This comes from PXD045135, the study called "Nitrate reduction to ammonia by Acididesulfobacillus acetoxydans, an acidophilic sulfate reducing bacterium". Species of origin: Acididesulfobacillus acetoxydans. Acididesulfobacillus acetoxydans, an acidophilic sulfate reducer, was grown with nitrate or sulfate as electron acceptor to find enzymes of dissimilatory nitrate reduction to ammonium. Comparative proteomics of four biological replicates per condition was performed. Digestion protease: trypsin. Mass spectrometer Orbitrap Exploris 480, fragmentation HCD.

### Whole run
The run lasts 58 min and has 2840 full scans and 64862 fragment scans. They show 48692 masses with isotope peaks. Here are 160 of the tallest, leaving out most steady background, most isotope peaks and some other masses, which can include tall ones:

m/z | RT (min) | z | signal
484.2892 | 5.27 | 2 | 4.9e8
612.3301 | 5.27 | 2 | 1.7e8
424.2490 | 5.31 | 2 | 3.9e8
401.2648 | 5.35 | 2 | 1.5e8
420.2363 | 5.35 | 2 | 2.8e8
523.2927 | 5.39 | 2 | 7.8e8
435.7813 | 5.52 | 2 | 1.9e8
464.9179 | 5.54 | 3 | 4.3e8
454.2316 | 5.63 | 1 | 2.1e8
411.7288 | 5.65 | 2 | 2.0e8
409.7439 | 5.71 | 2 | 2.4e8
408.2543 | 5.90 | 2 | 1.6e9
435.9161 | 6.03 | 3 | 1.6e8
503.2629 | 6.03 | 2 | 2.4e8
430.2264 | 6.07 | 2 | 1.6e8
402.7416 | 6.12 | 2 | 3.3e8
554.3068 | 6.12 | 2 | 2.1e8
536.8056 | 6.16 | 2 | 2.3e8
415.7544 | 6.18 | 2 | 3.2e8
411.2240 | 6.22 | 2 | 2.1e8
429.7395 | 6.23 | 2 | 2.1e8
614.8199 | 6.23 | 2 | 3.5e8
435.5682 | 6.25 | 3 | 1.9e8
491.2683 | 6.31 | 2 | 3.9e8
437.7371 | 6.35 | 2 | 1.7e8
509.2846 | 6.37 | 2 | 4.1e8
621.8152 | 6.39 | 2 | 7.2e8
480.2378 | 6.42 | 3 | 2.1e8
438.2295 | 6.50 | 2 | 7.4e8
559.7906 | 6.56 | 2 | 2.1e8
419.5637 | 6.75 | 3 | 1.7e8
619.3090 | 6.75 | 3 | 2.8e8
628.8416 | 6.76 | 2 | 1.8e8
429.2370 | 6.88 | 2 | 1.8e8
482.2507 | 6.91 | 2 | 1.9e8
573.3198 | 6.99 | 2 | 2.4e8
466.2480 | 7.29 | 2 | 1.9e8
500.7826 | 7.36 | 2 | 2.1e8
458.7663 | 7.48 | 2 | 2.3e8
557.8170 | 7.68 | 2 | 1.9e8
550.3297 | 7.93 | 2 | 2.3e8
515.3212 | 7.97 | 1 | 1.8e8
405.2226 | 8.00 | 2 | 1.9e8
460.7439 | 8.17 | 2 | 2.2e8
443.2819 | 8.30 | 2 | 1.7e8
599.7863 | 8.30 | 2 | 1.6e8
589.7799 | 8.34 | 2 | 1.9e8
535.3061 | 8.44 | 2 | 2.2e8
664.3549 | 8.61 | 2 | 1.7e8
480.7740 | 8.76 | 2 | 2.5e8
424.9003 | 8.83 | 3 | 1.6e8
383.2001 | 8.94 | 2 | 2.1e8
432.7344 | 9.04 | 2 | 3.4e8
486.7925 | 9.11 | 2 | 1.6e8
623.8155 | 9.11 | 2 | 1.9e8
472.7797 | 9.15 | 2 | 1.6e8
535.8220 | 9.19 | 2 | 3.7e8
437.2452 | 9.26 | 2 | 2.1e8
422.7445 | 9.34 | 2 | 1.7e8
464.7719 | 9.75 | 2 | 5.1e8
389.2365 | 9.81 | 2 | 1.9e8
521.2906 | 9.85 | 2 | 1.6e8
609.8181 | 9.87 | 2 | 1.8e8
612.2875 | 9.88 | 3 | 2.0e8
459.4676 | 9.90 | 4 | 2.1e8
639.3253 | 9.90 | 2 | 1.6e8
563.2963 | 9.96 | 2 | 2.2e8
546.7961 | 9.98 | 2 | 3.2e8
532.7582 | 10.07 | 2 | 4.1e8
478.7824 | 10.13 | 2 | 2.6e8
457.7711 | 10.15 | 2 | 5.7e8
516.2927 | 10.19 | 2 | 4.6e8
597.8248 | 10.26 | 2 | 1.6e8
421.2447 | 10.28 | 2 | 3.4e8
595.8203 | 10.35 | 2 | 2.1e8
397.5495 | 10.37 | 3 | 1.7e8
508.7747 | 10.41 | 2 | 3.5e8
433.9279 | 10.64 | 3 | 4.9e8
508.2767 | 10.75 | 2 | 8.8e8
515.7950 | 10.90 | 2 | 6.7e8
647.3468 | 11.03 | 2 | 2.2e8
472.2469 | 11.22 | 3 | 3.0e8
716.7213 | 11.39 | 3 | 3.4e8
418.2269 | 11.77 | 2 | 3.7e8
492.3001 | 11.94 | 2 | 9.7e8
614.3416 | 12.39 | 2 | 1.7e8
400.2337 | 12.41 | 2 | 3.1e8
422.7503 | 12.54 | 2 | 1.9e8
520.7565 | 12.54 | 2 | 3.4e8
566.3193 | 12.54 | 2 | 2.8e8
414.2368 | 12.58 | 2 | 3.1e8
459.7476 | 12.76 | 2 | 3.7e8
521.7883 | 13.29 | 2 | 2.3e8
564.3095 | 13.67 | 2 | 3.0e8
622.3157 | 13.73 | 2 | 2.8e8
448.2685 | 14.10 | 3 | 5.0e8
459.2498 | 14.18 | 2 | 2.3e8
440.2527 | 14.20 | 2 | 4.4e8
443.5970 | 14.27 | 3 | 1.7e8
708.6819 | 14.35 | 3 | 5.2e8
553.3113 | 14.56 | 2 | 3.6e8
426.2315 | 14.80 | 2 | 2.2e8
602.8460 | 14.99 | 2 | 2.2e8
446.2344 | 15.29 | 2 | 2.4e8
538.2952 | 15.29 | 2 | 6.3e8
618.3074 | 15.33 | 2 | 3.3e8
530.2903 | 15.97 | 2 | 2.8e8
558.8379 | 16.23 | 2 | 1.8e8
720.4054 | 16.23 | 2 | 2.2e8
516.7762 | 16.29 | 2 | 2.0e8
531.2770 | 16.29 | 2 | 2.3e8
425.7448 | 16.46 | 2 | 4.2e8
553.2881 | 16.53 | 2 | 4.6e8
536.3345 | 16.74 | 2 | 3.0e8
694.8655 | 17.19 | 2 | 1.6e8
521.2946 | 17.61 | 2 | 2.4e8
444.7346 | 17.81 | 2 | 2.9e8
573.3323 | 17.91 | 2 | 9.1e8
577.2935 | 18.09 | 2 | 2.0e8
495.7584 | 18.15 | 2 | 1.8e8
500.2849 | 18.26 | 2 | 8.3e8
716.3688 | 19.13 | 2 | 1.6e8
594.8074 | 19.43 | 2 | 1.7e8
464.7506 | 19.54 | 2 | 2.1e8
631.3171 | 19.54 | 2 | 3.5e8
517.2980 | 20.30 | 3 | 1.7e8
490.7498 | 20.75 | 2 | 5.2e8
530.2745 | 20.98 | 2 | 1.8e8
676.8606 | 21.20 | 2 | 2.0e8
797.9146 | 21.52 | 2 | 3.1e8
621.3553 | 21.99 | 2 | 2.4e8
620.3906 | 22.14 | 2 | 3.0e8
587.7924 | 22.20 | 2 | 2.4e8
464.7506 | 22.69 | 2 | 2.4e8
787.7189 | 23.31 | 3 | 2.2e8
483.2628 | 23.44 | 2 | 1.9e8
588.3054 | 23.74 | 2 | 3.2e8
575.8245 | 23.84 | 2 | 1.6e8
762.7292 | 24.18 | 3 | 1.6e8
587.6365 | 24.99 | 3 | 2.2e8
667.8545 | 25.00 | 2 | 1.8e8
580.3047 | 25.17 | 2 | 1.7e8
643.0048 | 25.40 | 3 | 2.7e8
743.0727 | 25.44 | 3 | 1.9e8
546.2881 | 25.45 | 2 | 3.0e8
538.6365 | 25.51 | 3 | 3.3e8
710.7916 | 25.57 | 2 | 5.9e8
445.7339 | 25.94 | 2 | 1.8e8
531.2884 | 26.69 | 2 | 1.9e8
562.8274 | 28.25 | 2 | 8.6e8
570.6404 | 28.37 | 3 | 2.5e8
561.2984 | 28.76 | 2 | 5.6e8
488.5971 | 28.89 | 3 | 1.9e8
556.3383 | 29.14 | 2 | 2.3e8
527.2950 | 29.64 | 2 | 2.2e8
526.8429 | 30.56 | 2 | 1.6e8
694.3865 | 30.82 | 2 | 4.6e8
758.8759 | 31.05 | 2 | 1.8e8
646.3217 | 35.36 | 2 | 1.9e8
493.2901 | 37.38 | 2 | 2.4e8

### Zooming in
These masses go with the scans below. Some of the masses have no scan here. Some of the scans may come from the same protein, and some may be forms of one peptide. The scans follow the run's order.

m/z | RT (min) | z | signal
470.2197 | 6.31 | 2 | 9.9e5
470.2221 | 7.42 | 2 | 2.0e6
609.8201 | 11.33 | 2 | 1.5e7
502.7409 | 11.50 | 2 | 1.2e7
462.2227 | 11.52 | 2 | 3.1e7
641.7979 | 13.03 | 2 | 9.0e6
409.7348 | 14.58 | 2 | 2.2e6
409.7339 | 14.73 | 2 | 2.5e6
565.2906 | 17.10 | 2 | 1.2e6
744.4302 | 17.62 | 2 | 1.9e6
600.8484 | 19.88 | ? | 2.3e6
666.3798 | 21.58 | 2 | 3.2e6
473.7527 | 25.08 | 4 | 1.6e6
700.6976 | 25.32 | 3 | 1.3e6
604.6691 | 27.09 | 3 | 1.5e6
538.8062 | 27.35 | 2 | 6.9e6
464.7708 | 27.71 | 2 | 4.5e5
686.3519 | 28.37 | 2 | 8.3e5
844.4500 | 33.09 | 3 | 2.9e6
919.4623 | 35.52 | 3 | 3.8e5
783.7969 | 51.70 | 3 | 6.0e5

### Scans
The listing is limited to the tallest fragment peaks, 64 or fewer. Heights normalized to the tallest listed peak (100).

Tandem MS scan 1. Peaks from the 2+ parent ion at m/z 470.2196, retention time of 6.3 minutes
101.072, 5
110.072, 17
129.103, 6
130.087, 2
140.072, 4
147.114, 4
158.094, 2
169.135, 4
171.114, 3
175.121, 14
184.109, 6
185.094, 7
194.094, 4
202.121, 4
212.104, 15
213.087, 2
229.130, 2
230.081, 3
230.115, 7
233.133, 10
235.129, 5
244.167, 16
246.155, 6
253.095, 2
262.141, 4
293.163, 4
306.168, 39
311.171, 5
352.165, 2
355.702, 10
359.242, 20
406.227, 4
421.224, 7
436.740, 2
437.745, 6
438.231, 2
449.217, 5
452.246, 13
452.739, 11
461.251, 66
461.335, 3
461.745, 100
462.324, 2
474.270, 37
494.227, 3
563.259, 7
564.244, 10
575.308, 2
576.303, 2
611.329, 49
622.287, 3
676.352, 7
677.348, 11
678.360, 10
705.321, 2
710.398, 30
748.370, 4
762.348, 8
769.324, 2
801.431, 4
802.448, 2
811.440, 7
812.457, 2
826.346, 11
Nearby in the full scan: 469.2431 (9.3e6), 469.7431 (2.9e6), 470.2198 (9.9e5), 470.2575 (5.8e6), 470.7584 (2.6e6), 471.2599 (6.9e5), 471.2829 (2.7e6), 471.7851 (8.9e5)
Fragment annotation:
y1 +K	147.114
y2 +D	262.141
y4 +TM	494.227
y5 +Q	622.287
y6 +M[Oxidation]	769.324
y7 +G	826.346
b2 +LG	171.114
y1-18	129.103
y1-17	130.087
y6-64	705.321
y7-64	762.348
imm(Q)	101.072
Sequence: LGM[Oxidation]QTMDK
Reliability: high

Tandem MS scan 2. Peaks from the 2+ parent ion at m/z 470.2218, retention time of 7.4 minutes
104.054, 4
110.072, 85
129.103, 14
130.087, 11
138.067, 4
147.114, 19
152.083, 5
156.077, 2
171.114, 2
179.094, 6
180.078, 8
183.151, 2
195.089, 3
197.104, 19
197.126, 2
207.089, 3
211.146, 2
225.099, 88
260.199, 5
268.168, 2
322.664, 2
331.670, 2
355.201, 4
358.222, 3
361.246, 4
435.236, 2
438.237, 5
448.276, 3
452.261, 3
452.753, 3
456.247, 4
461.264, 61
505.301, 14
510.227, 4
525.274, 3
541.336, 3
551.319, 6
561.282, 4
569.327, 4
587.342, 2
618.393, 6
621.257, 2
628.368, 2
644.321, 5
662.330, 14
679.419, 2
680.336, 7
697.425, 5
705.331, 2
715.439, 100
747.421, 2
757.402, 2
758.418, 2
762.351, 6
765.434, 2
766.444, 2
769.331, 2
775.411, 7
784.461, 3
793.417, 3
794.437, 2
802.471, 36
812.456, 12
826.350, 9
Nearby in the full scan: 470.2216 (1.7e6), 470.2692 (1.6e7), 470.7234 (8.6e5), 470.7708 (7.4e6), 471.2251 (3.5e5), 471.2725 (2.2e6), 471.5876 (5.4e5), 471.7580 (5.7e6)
The same precursor as scan 1. A modification may sit on another residue here, which would move the fragments between the two sites. Recurring here: that scan's b2, y1, y6 and y7.
Fragment annotation:
y1 +K	147.114
y4 +TM[Oxidation]D	510.227
y6 +MQ	769.331
y7 +G	826.350
b2 +LG	171.114
y1-18	129.103
y1-17	130.087
y5-17	621.257
y6-64	705.331
y7-64	762.351
imm(M)	104.054
Sequence: LGMQTM[Oxidation]DK
Reliability: high
Probably co-isolated: HSPIGSTLK (2+, m/z 470.27): b2 225.099, y2 260.199, y3 361.246, b4 435.236, y5 505.301, y7 715.439, y8 802.471

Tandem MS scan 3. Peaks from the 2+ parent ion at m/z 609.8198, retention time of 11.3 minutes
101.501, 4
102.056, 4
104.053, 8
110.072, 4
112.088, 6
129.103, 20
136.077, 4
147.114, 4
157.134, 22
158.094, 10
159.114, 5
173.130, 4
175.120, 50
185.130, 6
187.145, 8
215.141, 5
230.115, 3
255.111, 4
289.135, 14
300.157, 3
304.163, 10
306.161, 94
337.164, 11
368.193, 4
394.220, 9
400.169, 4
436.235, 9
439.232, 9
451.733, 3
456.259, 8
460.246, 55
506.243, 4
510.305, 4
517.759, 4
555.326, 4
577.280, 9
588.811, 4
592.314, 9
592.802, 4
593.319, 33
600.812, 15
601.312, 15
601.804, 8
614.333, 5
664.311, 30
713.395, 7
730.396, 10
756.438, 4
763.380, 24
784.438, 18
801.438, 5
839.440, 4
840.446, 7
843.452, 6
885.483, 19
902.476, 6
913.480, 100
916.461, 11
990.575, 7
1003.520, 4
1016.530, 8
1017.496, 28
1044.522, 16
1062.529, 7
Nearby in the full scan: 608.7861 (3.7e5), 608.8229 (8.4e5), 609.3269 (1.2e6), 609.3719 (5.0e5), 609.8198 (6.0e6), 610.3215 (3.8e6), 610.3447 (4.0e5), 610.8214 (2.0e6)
Fragment annotation:
y1 +R	175.120
y2 +M	306.161
y4 +AE	506.243
y5 +A	577.280
y6 +S	664.311
y7 +V	763.380
y8^2+ +R	460.246
y9^2+ +D	517.759
b2 +AL	185.130
b3 +D	300.157
b4 +R	456.259
b5 +V	555.326
b7 +SA	713.395
b8 +A	784.438
b9 +E	913.480
b10 +M	1044.522
y1-17	158.094
y2-17	289.135
y8-17^2+	451.733
b4-17	439.232
a2	157.134
a8	756.438
a9	885.483
a10	1016.530
precursor-18^2+	600.812
precursor-17^2+	601.312
int. SAA	230.115
imm(E)	102.056
imm(M)	104.053
imm(R-17)	112.088
Sequence: ALDRVSAAEMR
Reliability: very high

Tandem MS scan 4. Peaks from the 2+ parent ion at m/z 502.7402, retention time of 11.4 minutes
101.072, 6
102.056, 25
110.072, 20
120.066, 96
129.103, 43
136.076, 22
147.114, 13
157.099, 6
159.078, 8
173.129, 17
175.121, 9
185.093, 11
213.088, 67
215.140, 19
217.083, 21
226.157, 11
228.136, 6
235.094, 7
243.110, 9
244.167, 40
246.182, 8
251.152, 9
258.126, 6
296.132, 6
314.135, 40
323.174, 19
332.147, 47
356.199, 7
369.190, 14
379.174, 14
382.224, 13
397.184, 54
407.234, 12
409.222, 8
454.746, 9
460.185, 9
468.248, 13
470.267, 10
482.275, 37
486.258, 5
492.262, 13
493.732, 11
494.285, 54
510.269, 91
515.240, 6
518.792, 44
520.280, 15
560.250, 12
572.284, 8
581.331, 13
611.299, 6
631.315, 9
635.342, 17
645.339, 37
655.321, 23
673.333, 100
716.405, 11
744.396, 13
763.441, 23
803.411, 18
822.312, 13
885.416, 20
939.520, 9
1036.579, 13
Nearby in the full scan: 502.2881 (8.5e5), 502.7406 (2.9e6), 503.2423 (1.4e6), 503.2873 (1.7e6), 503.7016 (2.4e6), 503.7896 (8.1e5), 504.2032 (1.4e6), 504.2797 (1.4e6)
Fragment annotation:
y1 +T	120.066
y2 +D	235.094
y3 +P	332.147
b2 +TG	159.078
b4 +TH	397.184
b5 +I	510.269
b6 +Y	673.333
b8 +PD	885.416
y1-18	102.056
y2-18	217.083
y3-18	314.135
b4-18	379.174
b5-18	492.262
b6-18	655.321
a4	369.190
a5	482.275
a6	645.339
precursor-18^2+	493.732
int. PD-28	185.093
int. PD	213.088
int. HI	251.152
int. GTHI	409.222
imm(H)	110.072
imm(Y)	136.076
Sequence: TGTHIYPDT
Reliability: very high

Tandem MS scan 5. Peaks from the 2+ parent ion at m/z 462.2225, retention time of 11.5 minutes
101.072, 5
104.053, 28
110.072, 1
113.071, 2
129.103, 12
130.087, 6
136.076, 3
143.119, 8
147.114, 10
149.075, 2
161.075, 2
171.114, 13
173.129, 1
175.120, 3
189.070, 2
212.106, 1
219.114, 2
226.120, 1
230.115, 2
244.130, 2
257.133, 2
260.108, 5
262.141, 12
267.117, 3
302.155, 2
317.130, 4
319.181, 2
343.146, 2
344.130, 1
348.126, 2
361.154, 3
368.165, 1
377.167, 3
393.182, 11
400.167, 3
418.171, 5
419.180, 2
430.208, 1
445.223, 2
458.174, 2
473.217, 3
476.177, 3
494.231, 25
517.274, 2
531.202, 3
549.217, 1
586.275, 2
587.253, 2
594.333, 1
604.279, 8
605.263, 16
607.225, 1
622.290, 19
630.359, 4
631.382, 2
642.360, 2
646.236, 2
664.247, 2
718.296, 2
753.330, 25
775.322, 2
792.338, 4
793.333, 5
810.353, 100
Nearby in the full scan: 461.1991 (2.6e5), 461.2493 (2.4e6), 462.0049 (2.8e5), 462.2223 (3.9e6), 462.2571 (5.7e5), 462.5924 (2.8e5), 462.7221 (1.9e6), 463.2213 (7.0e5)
Relative to scan 1, the neutral mass is about 15.99 Da lighter. The peaks in common include scan 1's b2, y1, y2, y4 and y5. Shifted by that mass: scan 1's y6 to 753.330, y7 to 810.353.
Fragment annotation:
y1 +K	147.114
y2 +D	262.141
y3 +M	393.182
y4 +T	494.231
y5 +Q	622.290
y6 +M	753.330
y6^2+	377.167
y7 +G	810.353
b2 +LG	171.114
b3 +M	302.155
y1-18	129.103
y1-17	130.087
y2-18	244.130
y5-18	604.279
y5-17	605.263
y6-18^2+	368.165
y7-18	792.338
y7-17	793.333
a2	143.119
int. GM-28	161.075
int. GM	189.070
int. QT-18	212.106
int. QT	230.115
int. MQ	260.108
int. GMQ	317.130
int. MQT-18	343.146
int. TMD	348.126
int. MQT	361.154
imm(Q)	101.072
imm(M)	104.053
Sequence: LGMQTMDK
Reliability: very high

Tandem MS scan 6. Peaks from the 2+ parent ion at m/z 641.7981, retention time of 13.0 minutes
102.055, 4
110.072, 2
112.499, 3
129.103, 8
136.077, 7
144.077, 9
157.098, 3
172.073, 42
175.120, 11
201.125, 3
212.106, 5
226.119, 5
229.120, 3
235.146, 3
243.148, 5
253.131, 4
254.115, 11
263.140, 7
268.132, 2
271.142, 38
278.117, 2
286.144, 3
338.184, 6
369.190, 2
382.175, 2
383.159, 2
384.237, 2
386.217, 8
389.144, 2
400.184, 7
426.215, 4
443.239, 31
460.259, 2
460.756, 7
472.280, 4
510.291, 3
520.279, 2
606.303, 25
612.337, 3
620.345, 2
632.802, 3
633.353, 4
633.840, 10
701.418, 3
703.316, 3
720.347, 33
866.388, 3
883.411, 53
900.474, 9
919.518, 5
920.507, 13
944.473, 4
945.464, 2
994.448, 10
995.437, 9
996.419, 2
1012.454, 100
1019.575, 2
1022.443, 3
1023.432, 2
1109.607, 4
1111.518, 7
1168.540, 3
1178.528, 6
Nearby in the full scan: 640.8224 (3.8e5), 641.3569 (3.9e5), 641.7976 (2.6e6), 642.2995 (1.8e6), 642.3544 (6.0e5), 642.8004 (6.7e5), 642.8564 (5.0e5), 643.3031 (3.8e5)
Fragment annotation:
y1 +R	175.120
y3 +PN	386.217
y4 +G	443.239
y5 +Y	606.303
y6 +N	720.347
y7 +Y	883.411
y8 +E	1012.454
y9 +V	1111.518
y10 +G	1168.540
b2 +NG	172.073
b3 +V	271.142
b4 +E	400.184
y3-17	369.190
y4-17	426.215
y6-17	703.316
y7-17	866.388
y8-18	994.448
y8-17	995.437
b3-18	253.131
b3-17	254.115
b4-18	382.175
b4-17	383.159
a2	144.077
a3	243.148
int. GV-28	129.103
int. GV	157.098
int. VE-28	201.125
int. PN	212.106
int. VE	229.120
int. YN	278.117
imm(E)	102.055
imm(Y)	136.077
Sequence: NGVEYNYGPNR
Reliability: very high

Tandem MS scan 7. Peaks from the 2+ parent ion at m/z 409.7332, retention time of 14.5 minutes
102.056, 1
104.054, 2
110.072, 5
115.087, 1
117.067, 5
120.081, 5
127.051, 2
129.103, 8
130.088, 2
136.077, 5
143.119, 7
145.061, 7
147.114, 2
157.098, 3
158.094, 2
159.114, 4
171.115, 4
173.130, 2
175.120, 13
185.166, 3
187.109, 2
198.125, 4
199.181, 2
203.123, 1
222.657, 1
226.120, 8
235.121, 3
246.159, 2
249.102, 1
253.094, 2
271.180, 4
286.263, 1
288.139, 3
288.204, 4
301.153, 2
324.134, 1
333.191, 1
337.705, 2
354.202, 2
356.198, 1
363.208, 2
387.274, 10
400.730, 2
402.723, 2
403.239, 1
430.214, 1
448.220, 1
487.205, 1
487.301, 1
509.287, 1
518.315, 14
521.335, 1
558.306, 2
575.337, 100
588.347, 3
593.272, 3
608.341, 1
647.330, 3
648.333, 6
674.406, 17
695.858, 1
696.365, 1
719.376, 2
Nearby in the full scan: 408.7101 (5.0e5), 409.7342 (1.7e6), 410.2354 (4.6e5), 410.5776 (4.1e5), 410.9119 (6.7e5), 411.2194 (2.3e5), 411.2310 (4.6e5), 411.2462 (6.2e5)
Fragment annotation:
y1 +R	175.120
y2 +I	288.204
y3 +V	387.274
y4 +M	518.315
y5 +G	575.337
y6 +V	674.406
y6^2+	337.705
b2 +GS	145.061
b4 +VG	301.153
y1-17	158.094
y2-17	271.180
y5-17	558.306
b2-18	127.051
b3-18	226.120
a2	117.067
precursor-18^2+	400.730
int. VG-28	129.103
int. VG	157.098
int. SV-28	159.114
int. SV	187.109
int. VGM	288.139
imm(M)	104.054
Sequence: GSVGMVIR
Reliability: very high

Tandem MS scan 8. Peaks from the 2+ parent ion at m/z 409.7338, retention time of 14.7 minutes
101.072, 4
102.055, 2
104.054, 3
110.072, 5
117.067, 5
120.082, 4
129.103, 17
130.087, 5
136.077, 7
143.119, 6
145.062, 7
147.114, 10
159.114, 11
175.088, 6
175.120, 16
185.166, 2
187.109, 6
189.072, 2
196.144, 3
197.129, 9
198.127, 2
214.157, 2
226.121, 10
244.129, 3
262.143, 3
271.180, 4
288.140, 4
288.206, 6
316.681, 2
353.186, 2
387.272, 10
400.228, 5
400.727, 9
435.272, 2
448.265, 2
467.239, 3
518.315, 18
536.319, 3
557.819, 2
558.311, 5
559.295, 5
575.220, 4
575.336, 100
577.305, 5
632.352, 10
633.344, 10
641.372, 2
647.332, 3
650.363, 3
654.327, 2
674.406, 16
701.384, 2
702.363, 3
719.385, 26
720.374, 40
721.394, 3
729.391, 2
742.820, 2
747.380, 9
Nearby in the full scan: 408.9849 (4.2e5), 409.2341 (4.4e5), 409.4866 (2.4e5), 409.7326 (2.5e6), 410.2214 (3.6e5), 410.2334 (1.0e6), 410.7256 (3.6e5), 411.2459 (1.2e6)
The same precursor as scan 7 and at about the same time. Recurring here: that scan's b2, y1, y2, y3, y4, y5 and y6.
Fragment annotation:
y1 +R	175.120
y2 +I	288.206
y3 +V	387.272
y4 +M	518.315
y5 +G	575.336
y6 +V	674.406
b2 +GS	145.062
b3 +V	244.129
y2-17	271.180
y5-17	558.311
b3-18	226.121
a2	117.067
precursor-18^2+	400.727
int. SV-28	159.114
int. SV	187.109
int. GM	189.072
int. VGM	288.140
imm(M)	104.054
Sequence: GSVGMVIR
Reliability: very high

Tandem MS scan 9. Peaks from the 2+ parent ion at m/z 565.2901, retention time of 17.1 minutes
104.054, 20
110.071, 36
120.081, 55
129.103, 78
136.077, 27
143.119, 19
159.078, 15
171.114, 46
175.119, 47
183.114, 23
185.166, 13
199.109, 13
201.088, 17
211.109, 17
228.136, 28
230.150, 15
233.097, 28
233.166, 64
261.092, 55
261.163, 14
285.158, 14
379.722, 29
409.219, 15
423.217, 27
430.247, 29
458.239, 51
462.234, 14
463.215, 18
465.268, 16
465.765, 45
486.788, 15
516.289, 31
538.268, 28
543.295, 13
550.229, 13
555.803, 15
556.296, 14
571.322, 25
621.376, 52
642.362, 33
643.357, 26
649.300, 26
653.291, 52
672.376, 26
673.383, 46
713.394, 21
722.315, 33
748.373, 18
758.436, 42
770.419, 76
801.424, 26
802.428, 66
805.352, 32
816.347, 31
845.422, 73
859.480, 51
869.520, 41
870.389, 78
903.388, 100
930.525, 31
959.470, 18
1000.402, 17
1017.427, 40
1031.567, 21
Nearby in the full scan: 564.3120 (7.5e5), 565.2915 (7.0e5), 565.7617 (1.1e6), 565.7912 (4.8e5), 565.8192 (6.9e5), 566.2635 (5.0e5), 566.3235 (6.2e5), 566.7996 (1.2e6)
Fragment annotation:
y1 +R	175.119
y4 +EMD	550.229
y5 +V	649.300
y6 +V	748.373
y7 +P	845.422
y7^2+	423.217
y8 +N	959.470
b2 +VA	171.114
b3 +N	285.158
a2	143.119
imm(M)	104.054
Sequence: VANPVVEMDR
Reliability: very high
Probably co-isolated: LNSYDEFSR (2+, m/z 565.76): b2 228.136, y3 409.219, y4 538.268, y5 653.291, y7 903.388

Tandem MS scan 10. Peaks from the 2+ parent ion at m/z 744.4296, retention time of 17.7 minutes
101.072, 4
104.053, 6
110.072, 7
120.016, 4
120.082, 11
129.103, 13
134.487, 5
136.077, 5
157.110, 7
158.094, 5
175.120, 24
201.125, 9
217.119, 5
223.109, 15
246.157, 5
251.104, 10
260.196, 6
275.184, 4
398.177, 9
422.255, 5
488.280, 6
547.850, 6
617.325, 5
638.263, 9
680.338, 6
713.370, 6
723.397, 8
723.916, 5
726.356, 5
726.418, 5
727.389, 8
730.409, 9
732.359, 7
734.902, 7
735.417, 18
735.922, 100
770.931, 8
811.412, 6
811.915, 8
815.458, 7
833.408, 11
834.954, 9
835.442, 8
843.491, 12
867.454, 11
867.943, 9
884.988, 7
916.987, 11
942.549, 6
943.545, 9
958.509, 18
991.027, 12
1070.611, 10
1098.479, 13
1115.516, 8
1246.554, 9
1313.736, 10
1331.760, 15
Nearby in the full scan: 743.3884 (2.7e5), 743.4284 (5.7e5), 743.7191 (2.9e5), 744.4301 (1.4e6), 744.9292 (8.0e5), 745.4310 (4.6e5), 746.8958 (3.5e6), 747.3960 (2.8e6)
Fragment annotation:
y1 +R	175.120
y12	1331.760
b5	617.325
b6 +I	730.409
b7 +I	843.491
b7^2+	422.255
b8 +V	942.549
b9 +Q	1070.611
b12 +SVG	1313.736
y1-18	157.110
y1-17	158.094
b6-17	713.370
precursor-18^2+	735.417
precursor-17^2+	735.922
imm(Q)	101.072
imm(F)	120.082
Sequence: RFQQGIIVQSVGR
Reliability: very high

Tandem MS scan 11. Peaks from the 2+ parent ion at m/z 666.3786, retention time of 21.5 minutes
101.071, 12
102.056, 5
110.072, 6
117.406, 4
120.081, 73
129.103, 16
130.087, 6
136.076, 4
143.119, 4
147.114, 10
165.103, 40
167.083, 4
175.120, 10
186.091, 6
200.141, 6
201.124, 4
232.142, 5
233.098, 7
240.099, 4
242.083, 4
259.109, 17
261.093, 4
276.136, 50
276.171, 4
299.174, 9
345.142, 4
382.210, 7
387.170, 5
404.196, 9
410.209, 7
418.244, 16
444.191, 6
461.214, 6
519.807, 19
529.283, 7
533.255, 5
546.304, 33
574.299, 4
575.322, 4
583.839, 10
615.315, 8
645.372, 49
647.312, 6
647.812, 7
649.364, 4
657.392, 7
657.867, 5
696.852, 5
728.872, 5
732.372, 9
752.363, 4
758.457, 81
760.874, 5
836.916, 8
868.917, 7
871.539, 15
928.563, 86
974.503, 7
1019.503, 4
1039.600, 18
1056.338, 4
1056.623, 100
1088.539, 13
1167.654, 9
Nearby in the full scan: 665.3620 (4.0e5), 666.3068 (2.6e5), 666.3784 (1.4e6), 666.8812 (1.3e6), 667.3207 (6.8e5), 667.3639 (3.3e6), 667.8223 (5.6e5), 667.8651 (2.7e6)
Against scan 10, this peptide measures about 156.10 Da lighter. Recurring here: that scan's y1. Shifted by that mass: that scan's b5 to 461.214 (b4 here), b6 to 574.299 (b5 here).
Fragment annotation:
y1 +R	175.120
y2 +G	232.142
y4 +SV	418.244
y5 +Q	546.304
y6 +V	645.372
y7 +I	758.457
y8 +I	871.539
y9 +G	928.563
y10 +Q	1056.623
b2 +FQ	276.136
b3 +Q	404.196
b4 +G	461.214
b5 +I	574.299
y10-17	1039.600
y10-18^2+	519.807
y11-17	1167.654
y11-18^2+	583.839
b2-17	259.109
b3-17	387.170
b4-17	444.191
precursor-17^2+	657.867
int. QGI	299.174
imm(Q)	101.071
imm(F)	120.081
Sequence: FQQGIIVQSVGR
Reliability: very high

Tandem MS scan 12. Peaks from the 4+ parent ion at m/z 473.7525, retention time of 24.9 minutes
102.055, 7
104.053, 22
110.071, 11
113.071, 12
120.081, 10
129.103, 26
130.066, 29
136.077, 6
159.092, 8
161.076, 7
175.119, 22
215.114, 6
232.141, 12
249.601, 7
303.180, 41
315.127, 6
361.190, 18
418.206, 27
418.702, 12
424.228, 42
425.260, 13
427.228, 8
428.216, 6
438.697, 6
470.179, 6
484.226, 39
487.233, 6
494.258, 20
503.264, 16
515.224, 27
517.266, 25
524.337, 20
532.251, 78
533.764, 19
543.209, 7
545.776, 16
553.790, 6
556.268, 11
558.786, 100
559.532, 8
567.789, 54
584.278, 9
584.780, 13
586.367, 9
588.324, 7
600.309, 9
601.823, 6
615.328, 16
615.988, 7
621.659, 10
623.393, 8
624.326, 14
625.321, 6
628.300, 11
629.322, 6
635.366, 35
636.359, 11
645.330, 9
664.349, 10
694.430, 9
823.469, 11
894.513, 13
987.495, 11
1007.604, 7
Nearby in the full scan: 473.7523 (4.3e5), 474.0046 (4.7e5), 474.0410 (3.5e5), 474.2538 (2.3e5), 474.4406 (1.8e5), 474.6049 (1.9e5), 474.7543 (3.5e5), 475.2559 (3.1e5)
Fragment annotation:
y1 +R	175.119
y2 +G	232.141
y3 +A	303.180
y4 +D	418.206
y5 +N	532.251
y6 +I	645.330
y11^2+	629.322
b5	635.366
b7^2+ +PD	424.228
b8^2+ +W	517.266
b9^2+ +T	567.789
b10^2+ +L	624.326
y2-17	215.114
y5-17	515.224
y6-17	628.300
b9-18^2+	558.786
b10-18^2+	615.328
imm(E)	102.055
imm(H)	110.071
imm(W)	159.092
Sequence: IRVEHPDWTLINDAGR
Reliability: very high

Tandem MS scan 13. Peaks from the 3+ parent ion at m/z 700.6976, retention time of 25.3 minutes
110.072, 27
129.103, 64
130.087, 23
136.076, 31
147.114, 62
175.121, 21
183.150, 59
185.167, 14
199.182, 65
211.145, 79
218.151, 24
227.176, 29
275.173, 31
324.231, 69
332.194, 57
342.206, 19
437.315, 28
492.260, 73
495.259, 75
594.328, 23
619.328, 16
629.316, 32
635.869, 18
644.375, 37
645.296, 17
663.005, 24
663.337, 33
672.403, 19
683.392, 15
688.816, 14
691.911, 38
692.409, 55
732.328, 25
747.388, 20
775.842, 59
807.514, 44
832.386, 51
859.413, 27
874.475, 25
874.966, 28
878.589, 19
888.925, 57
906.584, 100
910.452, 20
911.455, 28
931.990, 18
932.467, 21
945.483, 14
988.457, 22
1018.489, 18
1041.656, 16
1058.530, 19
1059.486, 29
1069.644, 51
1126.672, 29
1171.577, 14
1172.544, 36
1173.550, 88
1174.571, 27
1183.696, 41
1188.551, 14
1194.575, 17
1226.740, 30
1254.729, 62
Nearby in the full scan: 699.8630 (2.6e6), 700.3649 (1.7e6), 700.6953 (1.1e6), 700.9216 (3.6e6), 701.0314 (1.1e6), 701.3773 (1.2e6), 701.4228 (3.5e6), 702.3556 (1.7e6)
Fragment annotation:
y1 +R	175.121
y4 +PYG	492.260
y5 +H	629.316
y7 +TE	859.413
y8 +E	988.457
y9 +A	1059.486
y11^2+ +TE	645.296
y12^2+ +S	688.816
y13^2+ +S	732.328
y14^2+ +S	775.842
y15^2+ +L	832.386
y16^2+ +L	888.925
y17^2+ +I	945.483
y18^3+ +P	663.005
b2 +IP	211.145
b3 +I	324.231
b4 +L	437.315
a2	183.150
imm(H)	110.072
imm(Y)	136.076
y18^3+ iso1	663.337
Sequence: IPILLSSSTEAETEHPYGR
Reliability: very high
Probably co-isolated: LPIRDVLVYGGAK (2+, m/z 700.92): y1 147.114, y2 218.151, y3 275.173, y4 332.194, y5 495.259, y6 594.328, b7 807.514, b8 906.584, b9 1069.644, b10 1126.672, b11 1183.696, b12 1254.729

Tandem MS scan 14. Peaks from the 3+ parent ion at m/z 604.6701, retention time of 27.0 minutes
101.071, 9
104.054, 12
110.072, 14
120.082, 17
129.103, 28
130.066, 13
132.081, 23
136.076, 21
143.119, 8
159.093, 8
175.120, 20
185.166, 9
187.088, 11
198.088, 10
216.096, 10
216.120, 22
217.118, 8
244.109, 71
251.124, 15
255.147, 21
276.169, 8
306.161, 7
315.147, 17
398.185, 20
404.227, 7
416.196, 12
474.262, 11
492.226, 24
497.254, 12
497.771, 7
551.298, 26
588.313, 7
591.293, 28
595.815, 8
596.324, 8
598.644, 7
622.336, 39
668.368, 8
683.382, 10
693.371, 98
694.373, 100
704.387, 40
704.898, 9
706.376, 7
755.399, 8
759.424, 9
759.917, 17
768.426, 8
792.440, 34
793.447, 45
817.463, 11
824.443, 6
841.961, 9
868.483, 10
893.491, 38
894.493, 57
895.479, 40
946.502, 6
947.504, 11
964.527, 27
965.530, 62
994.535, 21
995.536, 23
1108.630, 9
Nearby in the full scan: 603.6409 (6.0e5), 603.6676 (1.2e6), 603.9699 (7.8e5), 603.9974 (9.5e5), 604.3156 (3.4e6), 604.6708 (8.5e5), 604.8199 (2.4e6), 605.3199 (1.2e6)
Fragment annotation:
y1 +R	175.120
y2 +M	306.161
y4 +GE	492.226
y5 +V	591.293
y7 +IL	817.463
b6	683.382
b9 +PDV	994.535
b9^2+	497.771
y13-18^2+	755.399
b5-17^2+	276.169
a2	143.119
imm(Q)	101.071
imm(M)	104.054
b9 iso1	995.536
Sequence: AVLRQDPDVILVGEMR at M+1
Reliability: very high

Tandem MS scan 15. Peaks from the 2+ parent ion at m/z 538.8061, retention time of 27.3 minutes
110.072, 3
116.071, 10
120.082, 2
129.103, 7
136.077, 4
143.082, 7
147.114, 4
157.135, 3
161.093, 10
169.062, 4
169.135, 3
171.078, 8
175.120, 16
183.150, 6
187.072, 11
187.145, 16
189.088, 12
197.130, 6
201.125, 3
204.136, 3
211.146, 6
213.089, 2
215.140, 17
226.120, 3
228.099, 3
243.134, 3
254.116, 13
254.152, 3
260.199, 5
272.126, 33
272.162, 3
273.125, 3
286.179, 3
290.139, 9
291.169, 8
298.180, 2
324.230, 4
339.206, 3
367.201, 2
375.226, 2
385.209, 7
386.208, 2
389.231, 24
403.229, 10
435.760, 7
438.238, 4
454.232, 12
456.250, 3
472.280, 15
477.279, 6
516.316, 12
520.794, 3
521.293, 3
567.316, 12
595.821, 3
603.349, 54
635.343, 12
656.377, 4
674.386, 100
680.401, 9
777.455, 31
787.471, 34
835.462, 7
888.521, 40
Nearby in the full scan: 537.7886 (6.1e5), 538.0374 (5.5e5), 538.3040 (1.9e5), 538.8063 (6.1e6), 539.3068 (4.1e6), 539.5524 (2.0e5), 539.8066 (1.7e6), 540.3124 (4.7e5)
Fragment annotation:
y1 +R	175.120
y3 +ID	403.229
y4 +L	516.316
y5 +S	603.349
y6 +A	674.386
y8 +TL	888.521
b2 +ST	189.088
b3 +T	290.139
y2-17	273.125
y3-17	386.208
y6-18	656.377
y8-18^2+	435.760
b2-18	171.078
b3-18	272.126
b4-18	385.209
b5-18	456.250
a2	161.093
int. TL-28	187.145
int. TL-18	197.130
int. SL	201.125
int. TL	215.140
int. LAS-18	254.152
int. LAS	272.162
int. TLA	286.179
Sequence: STTLASLIDR
Reliability: very high
Probably co-isolated: ELSLYPDLK (2+, m/z 539.30): y1 147.114, b2 243.134, y2 260.199, y3 375.226, y4 472.280, y5 635.343, y7 835.462

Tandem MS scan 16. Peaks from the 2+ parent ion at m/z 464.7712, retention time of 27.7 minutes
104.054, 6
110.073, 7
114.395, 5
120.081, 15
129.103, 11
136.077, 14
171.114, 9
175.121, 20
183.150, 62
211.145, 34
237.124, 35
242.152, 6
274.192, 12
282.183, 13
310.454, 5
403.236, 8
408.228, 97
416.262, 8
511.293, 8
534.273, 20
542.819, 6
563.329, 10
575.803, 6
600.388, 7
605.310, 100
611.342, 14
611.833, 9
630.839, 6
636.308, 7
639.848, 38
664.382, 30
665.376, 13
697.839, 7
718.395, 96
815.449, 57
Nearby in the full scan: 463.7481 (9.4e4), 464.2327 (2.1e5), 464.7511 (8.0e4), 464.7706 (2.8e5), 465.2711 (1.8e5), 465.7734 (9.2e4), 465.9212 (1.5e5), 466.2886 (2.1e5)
Fragment annotation:
y1 +R	175.121
y5	605.310
y6 +L	718.395
y7 +P	815.449
y7^2+	408.228
b2 +LP	211.145
b6-18	665.376
a2	183.150
imm(F)	120.081
Sequence: LPLDFPAR
Reliability: moderate

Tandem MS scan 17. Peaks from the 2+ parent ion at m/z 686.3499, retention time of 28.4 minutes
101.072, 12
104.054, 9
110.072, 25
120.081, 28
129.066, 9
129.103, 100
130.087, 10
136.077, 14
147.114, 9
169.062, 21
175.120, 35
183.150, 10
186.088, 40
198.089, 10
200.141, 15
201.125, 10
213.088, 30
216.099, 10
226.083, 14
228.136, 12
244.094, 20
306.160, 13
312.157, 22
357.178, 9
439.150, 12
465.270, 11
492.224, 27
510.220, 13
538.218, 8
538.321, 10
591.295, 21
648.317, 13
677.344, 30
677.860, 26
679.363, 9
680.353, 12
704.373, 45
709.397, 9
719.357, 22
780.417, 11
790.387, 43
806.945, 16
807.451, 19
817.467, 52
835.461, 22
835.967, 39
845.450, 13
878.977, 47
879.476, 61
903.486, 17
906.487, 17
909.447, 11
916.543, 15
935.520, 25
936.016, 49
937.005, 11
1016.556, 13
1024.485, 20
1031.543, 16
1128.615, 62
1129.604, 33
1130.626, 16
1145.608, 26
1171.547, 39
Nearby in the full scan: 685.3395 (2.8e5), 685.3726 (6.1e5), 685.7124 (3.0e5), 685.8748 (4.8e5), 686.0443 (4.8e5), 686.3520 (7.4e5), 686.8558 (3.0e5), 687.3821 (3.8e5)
Fragment annotation:
y1 +R	175.120
y2 +M	306.160
y4 +GE	492.224
y5 +V	591.295
y6 +L	704.373
y7 +I	817.467
y8 +V	916.543
y9 +D	1031.543
y10 +P	1128.615
b2 +QD	244.094
b2-18	226.083
b4-17	439.150
b5-17	538.218
a1	101.072
a2	216.099
precursor-18^2+	677.344
int. PDV	312.157
imm(M)	104.054
Sequence: QDPDVILVGEMR
Reliability: high

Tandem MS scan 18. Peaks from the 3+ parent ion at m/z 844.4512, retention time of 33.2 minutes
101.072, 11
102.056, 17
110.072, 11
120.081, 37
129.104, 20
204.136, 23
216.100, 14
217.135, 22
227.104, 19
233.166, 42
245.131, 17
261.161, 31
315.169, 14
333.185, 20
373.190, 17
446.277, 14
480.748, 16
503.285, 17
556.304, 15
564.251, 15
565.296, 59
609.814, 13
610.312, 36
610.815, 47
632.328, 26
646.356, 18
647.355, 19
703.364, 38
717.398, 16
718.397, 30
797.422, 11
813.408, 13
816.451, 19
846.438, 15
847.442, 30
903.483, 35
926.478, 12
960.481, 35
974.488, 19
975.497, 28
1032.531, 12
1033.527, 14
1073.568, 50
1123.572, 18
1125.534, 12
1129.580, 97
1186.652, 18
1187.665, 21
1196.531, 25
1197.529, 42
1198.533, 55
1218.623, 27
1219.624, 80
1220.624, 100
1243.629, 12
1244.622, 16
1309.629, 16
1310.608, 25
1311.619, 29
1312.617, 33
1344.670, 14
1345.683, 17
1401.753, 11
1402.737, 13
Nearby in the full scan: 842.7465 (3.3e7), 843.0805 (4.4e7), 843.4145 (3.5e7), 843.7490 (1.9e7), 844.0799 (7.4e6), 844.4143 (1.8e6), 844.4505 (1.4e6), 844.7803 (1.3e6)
Fragment annotation:
y2 +GK	204.136
y5 +AVE	503.285
y6 +E	632.328
y7 +A	703.364
y8 +L	816.451
y9 +S	903.483
y10 +E	1032.531
y11 +P	1129.580
y11^2+	565.296
y12 +N	1243.629
y13 +T	1344.670
b2 +FL	261.161
b9	960.481
b9^2+	480.748
b10 +I	1073.568
b11 +I	1186.652
b13 +TN	1401.753
y1-18	129.104
y3-18	315.169
a2	233.166
imm(Q)	101.072
imm(E)	102.056
imm(F)	120.081
y10 iso1	1033.527
b11 iso1	1187.665
y12 iso1	1244.622
y13 iso1	1345.683
Sequence: FLEQGGKEAIITNPESLAEAVEGK at M+1
Reliability: very high

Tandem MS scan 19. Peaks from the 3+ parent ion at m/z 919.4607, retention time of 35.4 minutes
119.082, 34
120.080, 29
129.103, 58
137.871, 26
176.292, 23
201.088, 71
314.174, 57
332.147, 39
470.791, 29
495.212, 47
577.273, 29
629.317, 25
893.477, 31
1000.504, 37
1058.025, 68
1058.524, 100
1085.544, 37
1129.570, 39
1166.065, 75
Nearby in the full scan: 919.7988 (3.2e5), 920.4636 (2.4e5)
Fragment annotation:
y3 +PDT	332.147
y4 +Y	495.212
y20^2+	1058.025
b2 +EA	201.088
b3 +I	314.174
y20^2+ iso1	1058.524
Sequence: EAIITNPESLAEAVEGKTGTHIYPDT
Reliability: low

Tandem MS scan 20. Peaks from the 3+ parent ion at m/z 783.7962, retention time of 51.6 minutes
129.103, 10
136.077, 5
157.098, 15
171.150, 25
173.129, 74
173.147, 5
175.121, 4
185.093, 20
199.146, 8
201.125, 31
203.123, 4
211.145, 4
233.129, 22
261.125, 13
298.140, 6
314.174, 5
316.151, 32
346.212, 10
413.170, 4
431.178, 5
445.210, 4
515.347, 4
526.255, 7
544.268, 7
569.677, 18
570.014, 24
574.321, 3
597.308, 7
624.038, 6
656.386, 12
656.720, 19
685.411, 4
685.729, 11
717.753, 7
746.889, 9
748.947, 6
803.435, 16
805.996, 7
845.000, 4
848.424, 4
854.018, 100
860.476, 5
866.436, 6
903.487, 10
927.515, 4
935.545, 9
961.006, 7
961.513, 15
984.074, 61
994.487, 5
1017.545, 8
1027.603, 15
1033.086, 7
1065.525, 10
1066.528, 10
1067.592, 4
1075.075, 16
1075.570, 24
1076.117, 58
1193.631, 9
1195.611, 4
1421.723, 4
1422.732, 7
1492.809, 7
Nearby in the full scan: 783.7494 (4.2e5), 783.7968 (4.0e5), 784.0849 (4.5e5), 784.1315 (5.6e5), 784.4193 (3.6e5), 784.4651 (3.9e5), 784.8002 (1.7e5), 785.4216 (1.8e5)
Fragment annotation:
y1 +R	175.121
y4 +RLA	515.347
y13^2+	748.947
y15^2+ +PL	854.018
y16^2+ +Y	935.545
y17^2+ +P	984.074
y18^2+ +S	1027.603
y19^2+ +P	1076.117
y19^3+	717.753
b2 +VV	199.146
y15-18^2+	845.000
y19-17^2+	1067.592
a2	171.150
int. PSPY	445.210
imm(Y)	136.077
Sequence: VVPSPYPLEIIELGIVDRLAR
Reliability: high
Probably co-isolated: SLDLDSIIAEVKAQYEDIAQK (3+, m/z 783.75): b2 201.125, b3 316.151, y3 346.212, b5 544.268, y5 574.321, y7 866.436, y8 994.487, y9 1065.525, y10 1193.631

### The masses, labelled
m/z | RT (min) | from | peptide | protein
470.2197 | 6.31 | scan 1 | LGM[Oxidation]QTMDK | Twitching mobility protein (A0A8S0WP09)
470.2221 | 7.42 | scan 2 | LGMQTM[Oxidation]DK | Twitching mobility protein (A0A8S0WP09)
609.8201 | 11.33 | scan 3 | ALDRVSAAEMR | Carbamate kinase (A0A8S0XD03)
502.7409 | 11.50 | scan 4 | TGTHIYPDT | Carbamate kinase (A0A8S0XD03)
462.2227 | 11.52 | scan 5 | LGMQTMDK | Twitching mobility protein (A0A8S0WP09)
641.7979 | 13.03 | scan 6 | NGVEYNYGPNR | Predicted metal-binding protein (A0A8S0W6X1)
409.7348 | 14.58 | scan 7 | GSVGMVIR | Twitching mobility protein (A0A8S0WP09)
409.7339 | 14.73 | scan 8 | GSVGMVIR | Twitching mobility protein (A0A8S0WP09)
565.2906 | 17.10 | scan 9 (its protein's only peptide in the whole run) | VANPVVEMDR | histidine kinase (A0A8S0XVQ6) (rests on one peptide)
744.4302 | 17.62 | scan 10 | RFQQGIIVQSVGR | Predicted metal-binding protein (A0A8S0W6X1)
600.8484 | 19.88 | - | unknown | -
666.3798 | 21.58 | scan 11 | FQQGIIVQSVGR | Predicted metal-binding protein (A0A8S0W6X1)
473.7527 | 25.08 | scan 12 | IRVEHPDWTLINDAGR | Carbamate kinase (A0A8S0XD03)
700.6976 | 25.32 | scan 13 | IPILLSSSTEAETEHPYGR | NAD dependent epimerase/dehydratase family (A0A8S0VYI0)
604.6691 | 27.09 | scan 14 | AVLRQDPDVILVGEMR at M+1 | Twitching mobility protein (A0A8S0WP09)
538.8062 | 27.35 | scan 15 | STTLASLIDR | Twitching mobility protein (A0A8S0WP09)
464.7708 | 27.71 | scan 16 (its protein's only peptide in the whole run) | LPLDFPAR (uncertain) | IV_pilin_GFxxxE: prepilin-type N-terminal cleavage/methylation domain (A0A8S0XBT4), if the peptide is right (rests on one peptide)
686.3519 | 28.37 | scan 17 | QDPDVILVGEMR | Twitching mobility protein (A0A8S0WP09)
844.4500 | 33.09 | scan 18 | FLEQGGKEAIITNPESLAEAVEGK at M+1 | Carbamate kinase (A0A8S0XD03)
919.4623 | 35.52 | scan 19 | EAIITNPESLAEAVEGKTGTHIYPDT (uncertain) | Carbamate kinase (A0A8S0XD03), if the peptide is right
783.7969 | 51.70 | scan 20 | VVPSPYPLEIIELGIVDRLAR | Carbamate kinase (A0A8S0XD03)

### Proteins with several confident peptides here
- Scans 1, 2, 5, 7, 8, 14, 15 and 17: 5 peptides of Twitching mobility protein (DEACI_1537, A0A8S0WP09). These scans cover residues 91-98, 138-147, 192-207 and 313-320 of its 352 residues.
- Scans 3, 4, 12, 18 and 20: 5 peptides of Carbamate kinase (DEACI_0288, A0A8S0XD03). These scans cover residues 144-159, 164-184, 252-262 and 285-317 of its 317 residues. Scan 19 may belong here too.
- Scans 6, 10 and 11: 3 peptides of Predicted metal-binding protein (DEACI_0861, A0A8S0W6X1). These scans cover residues 67-79 and 159-169 of its 179 residues.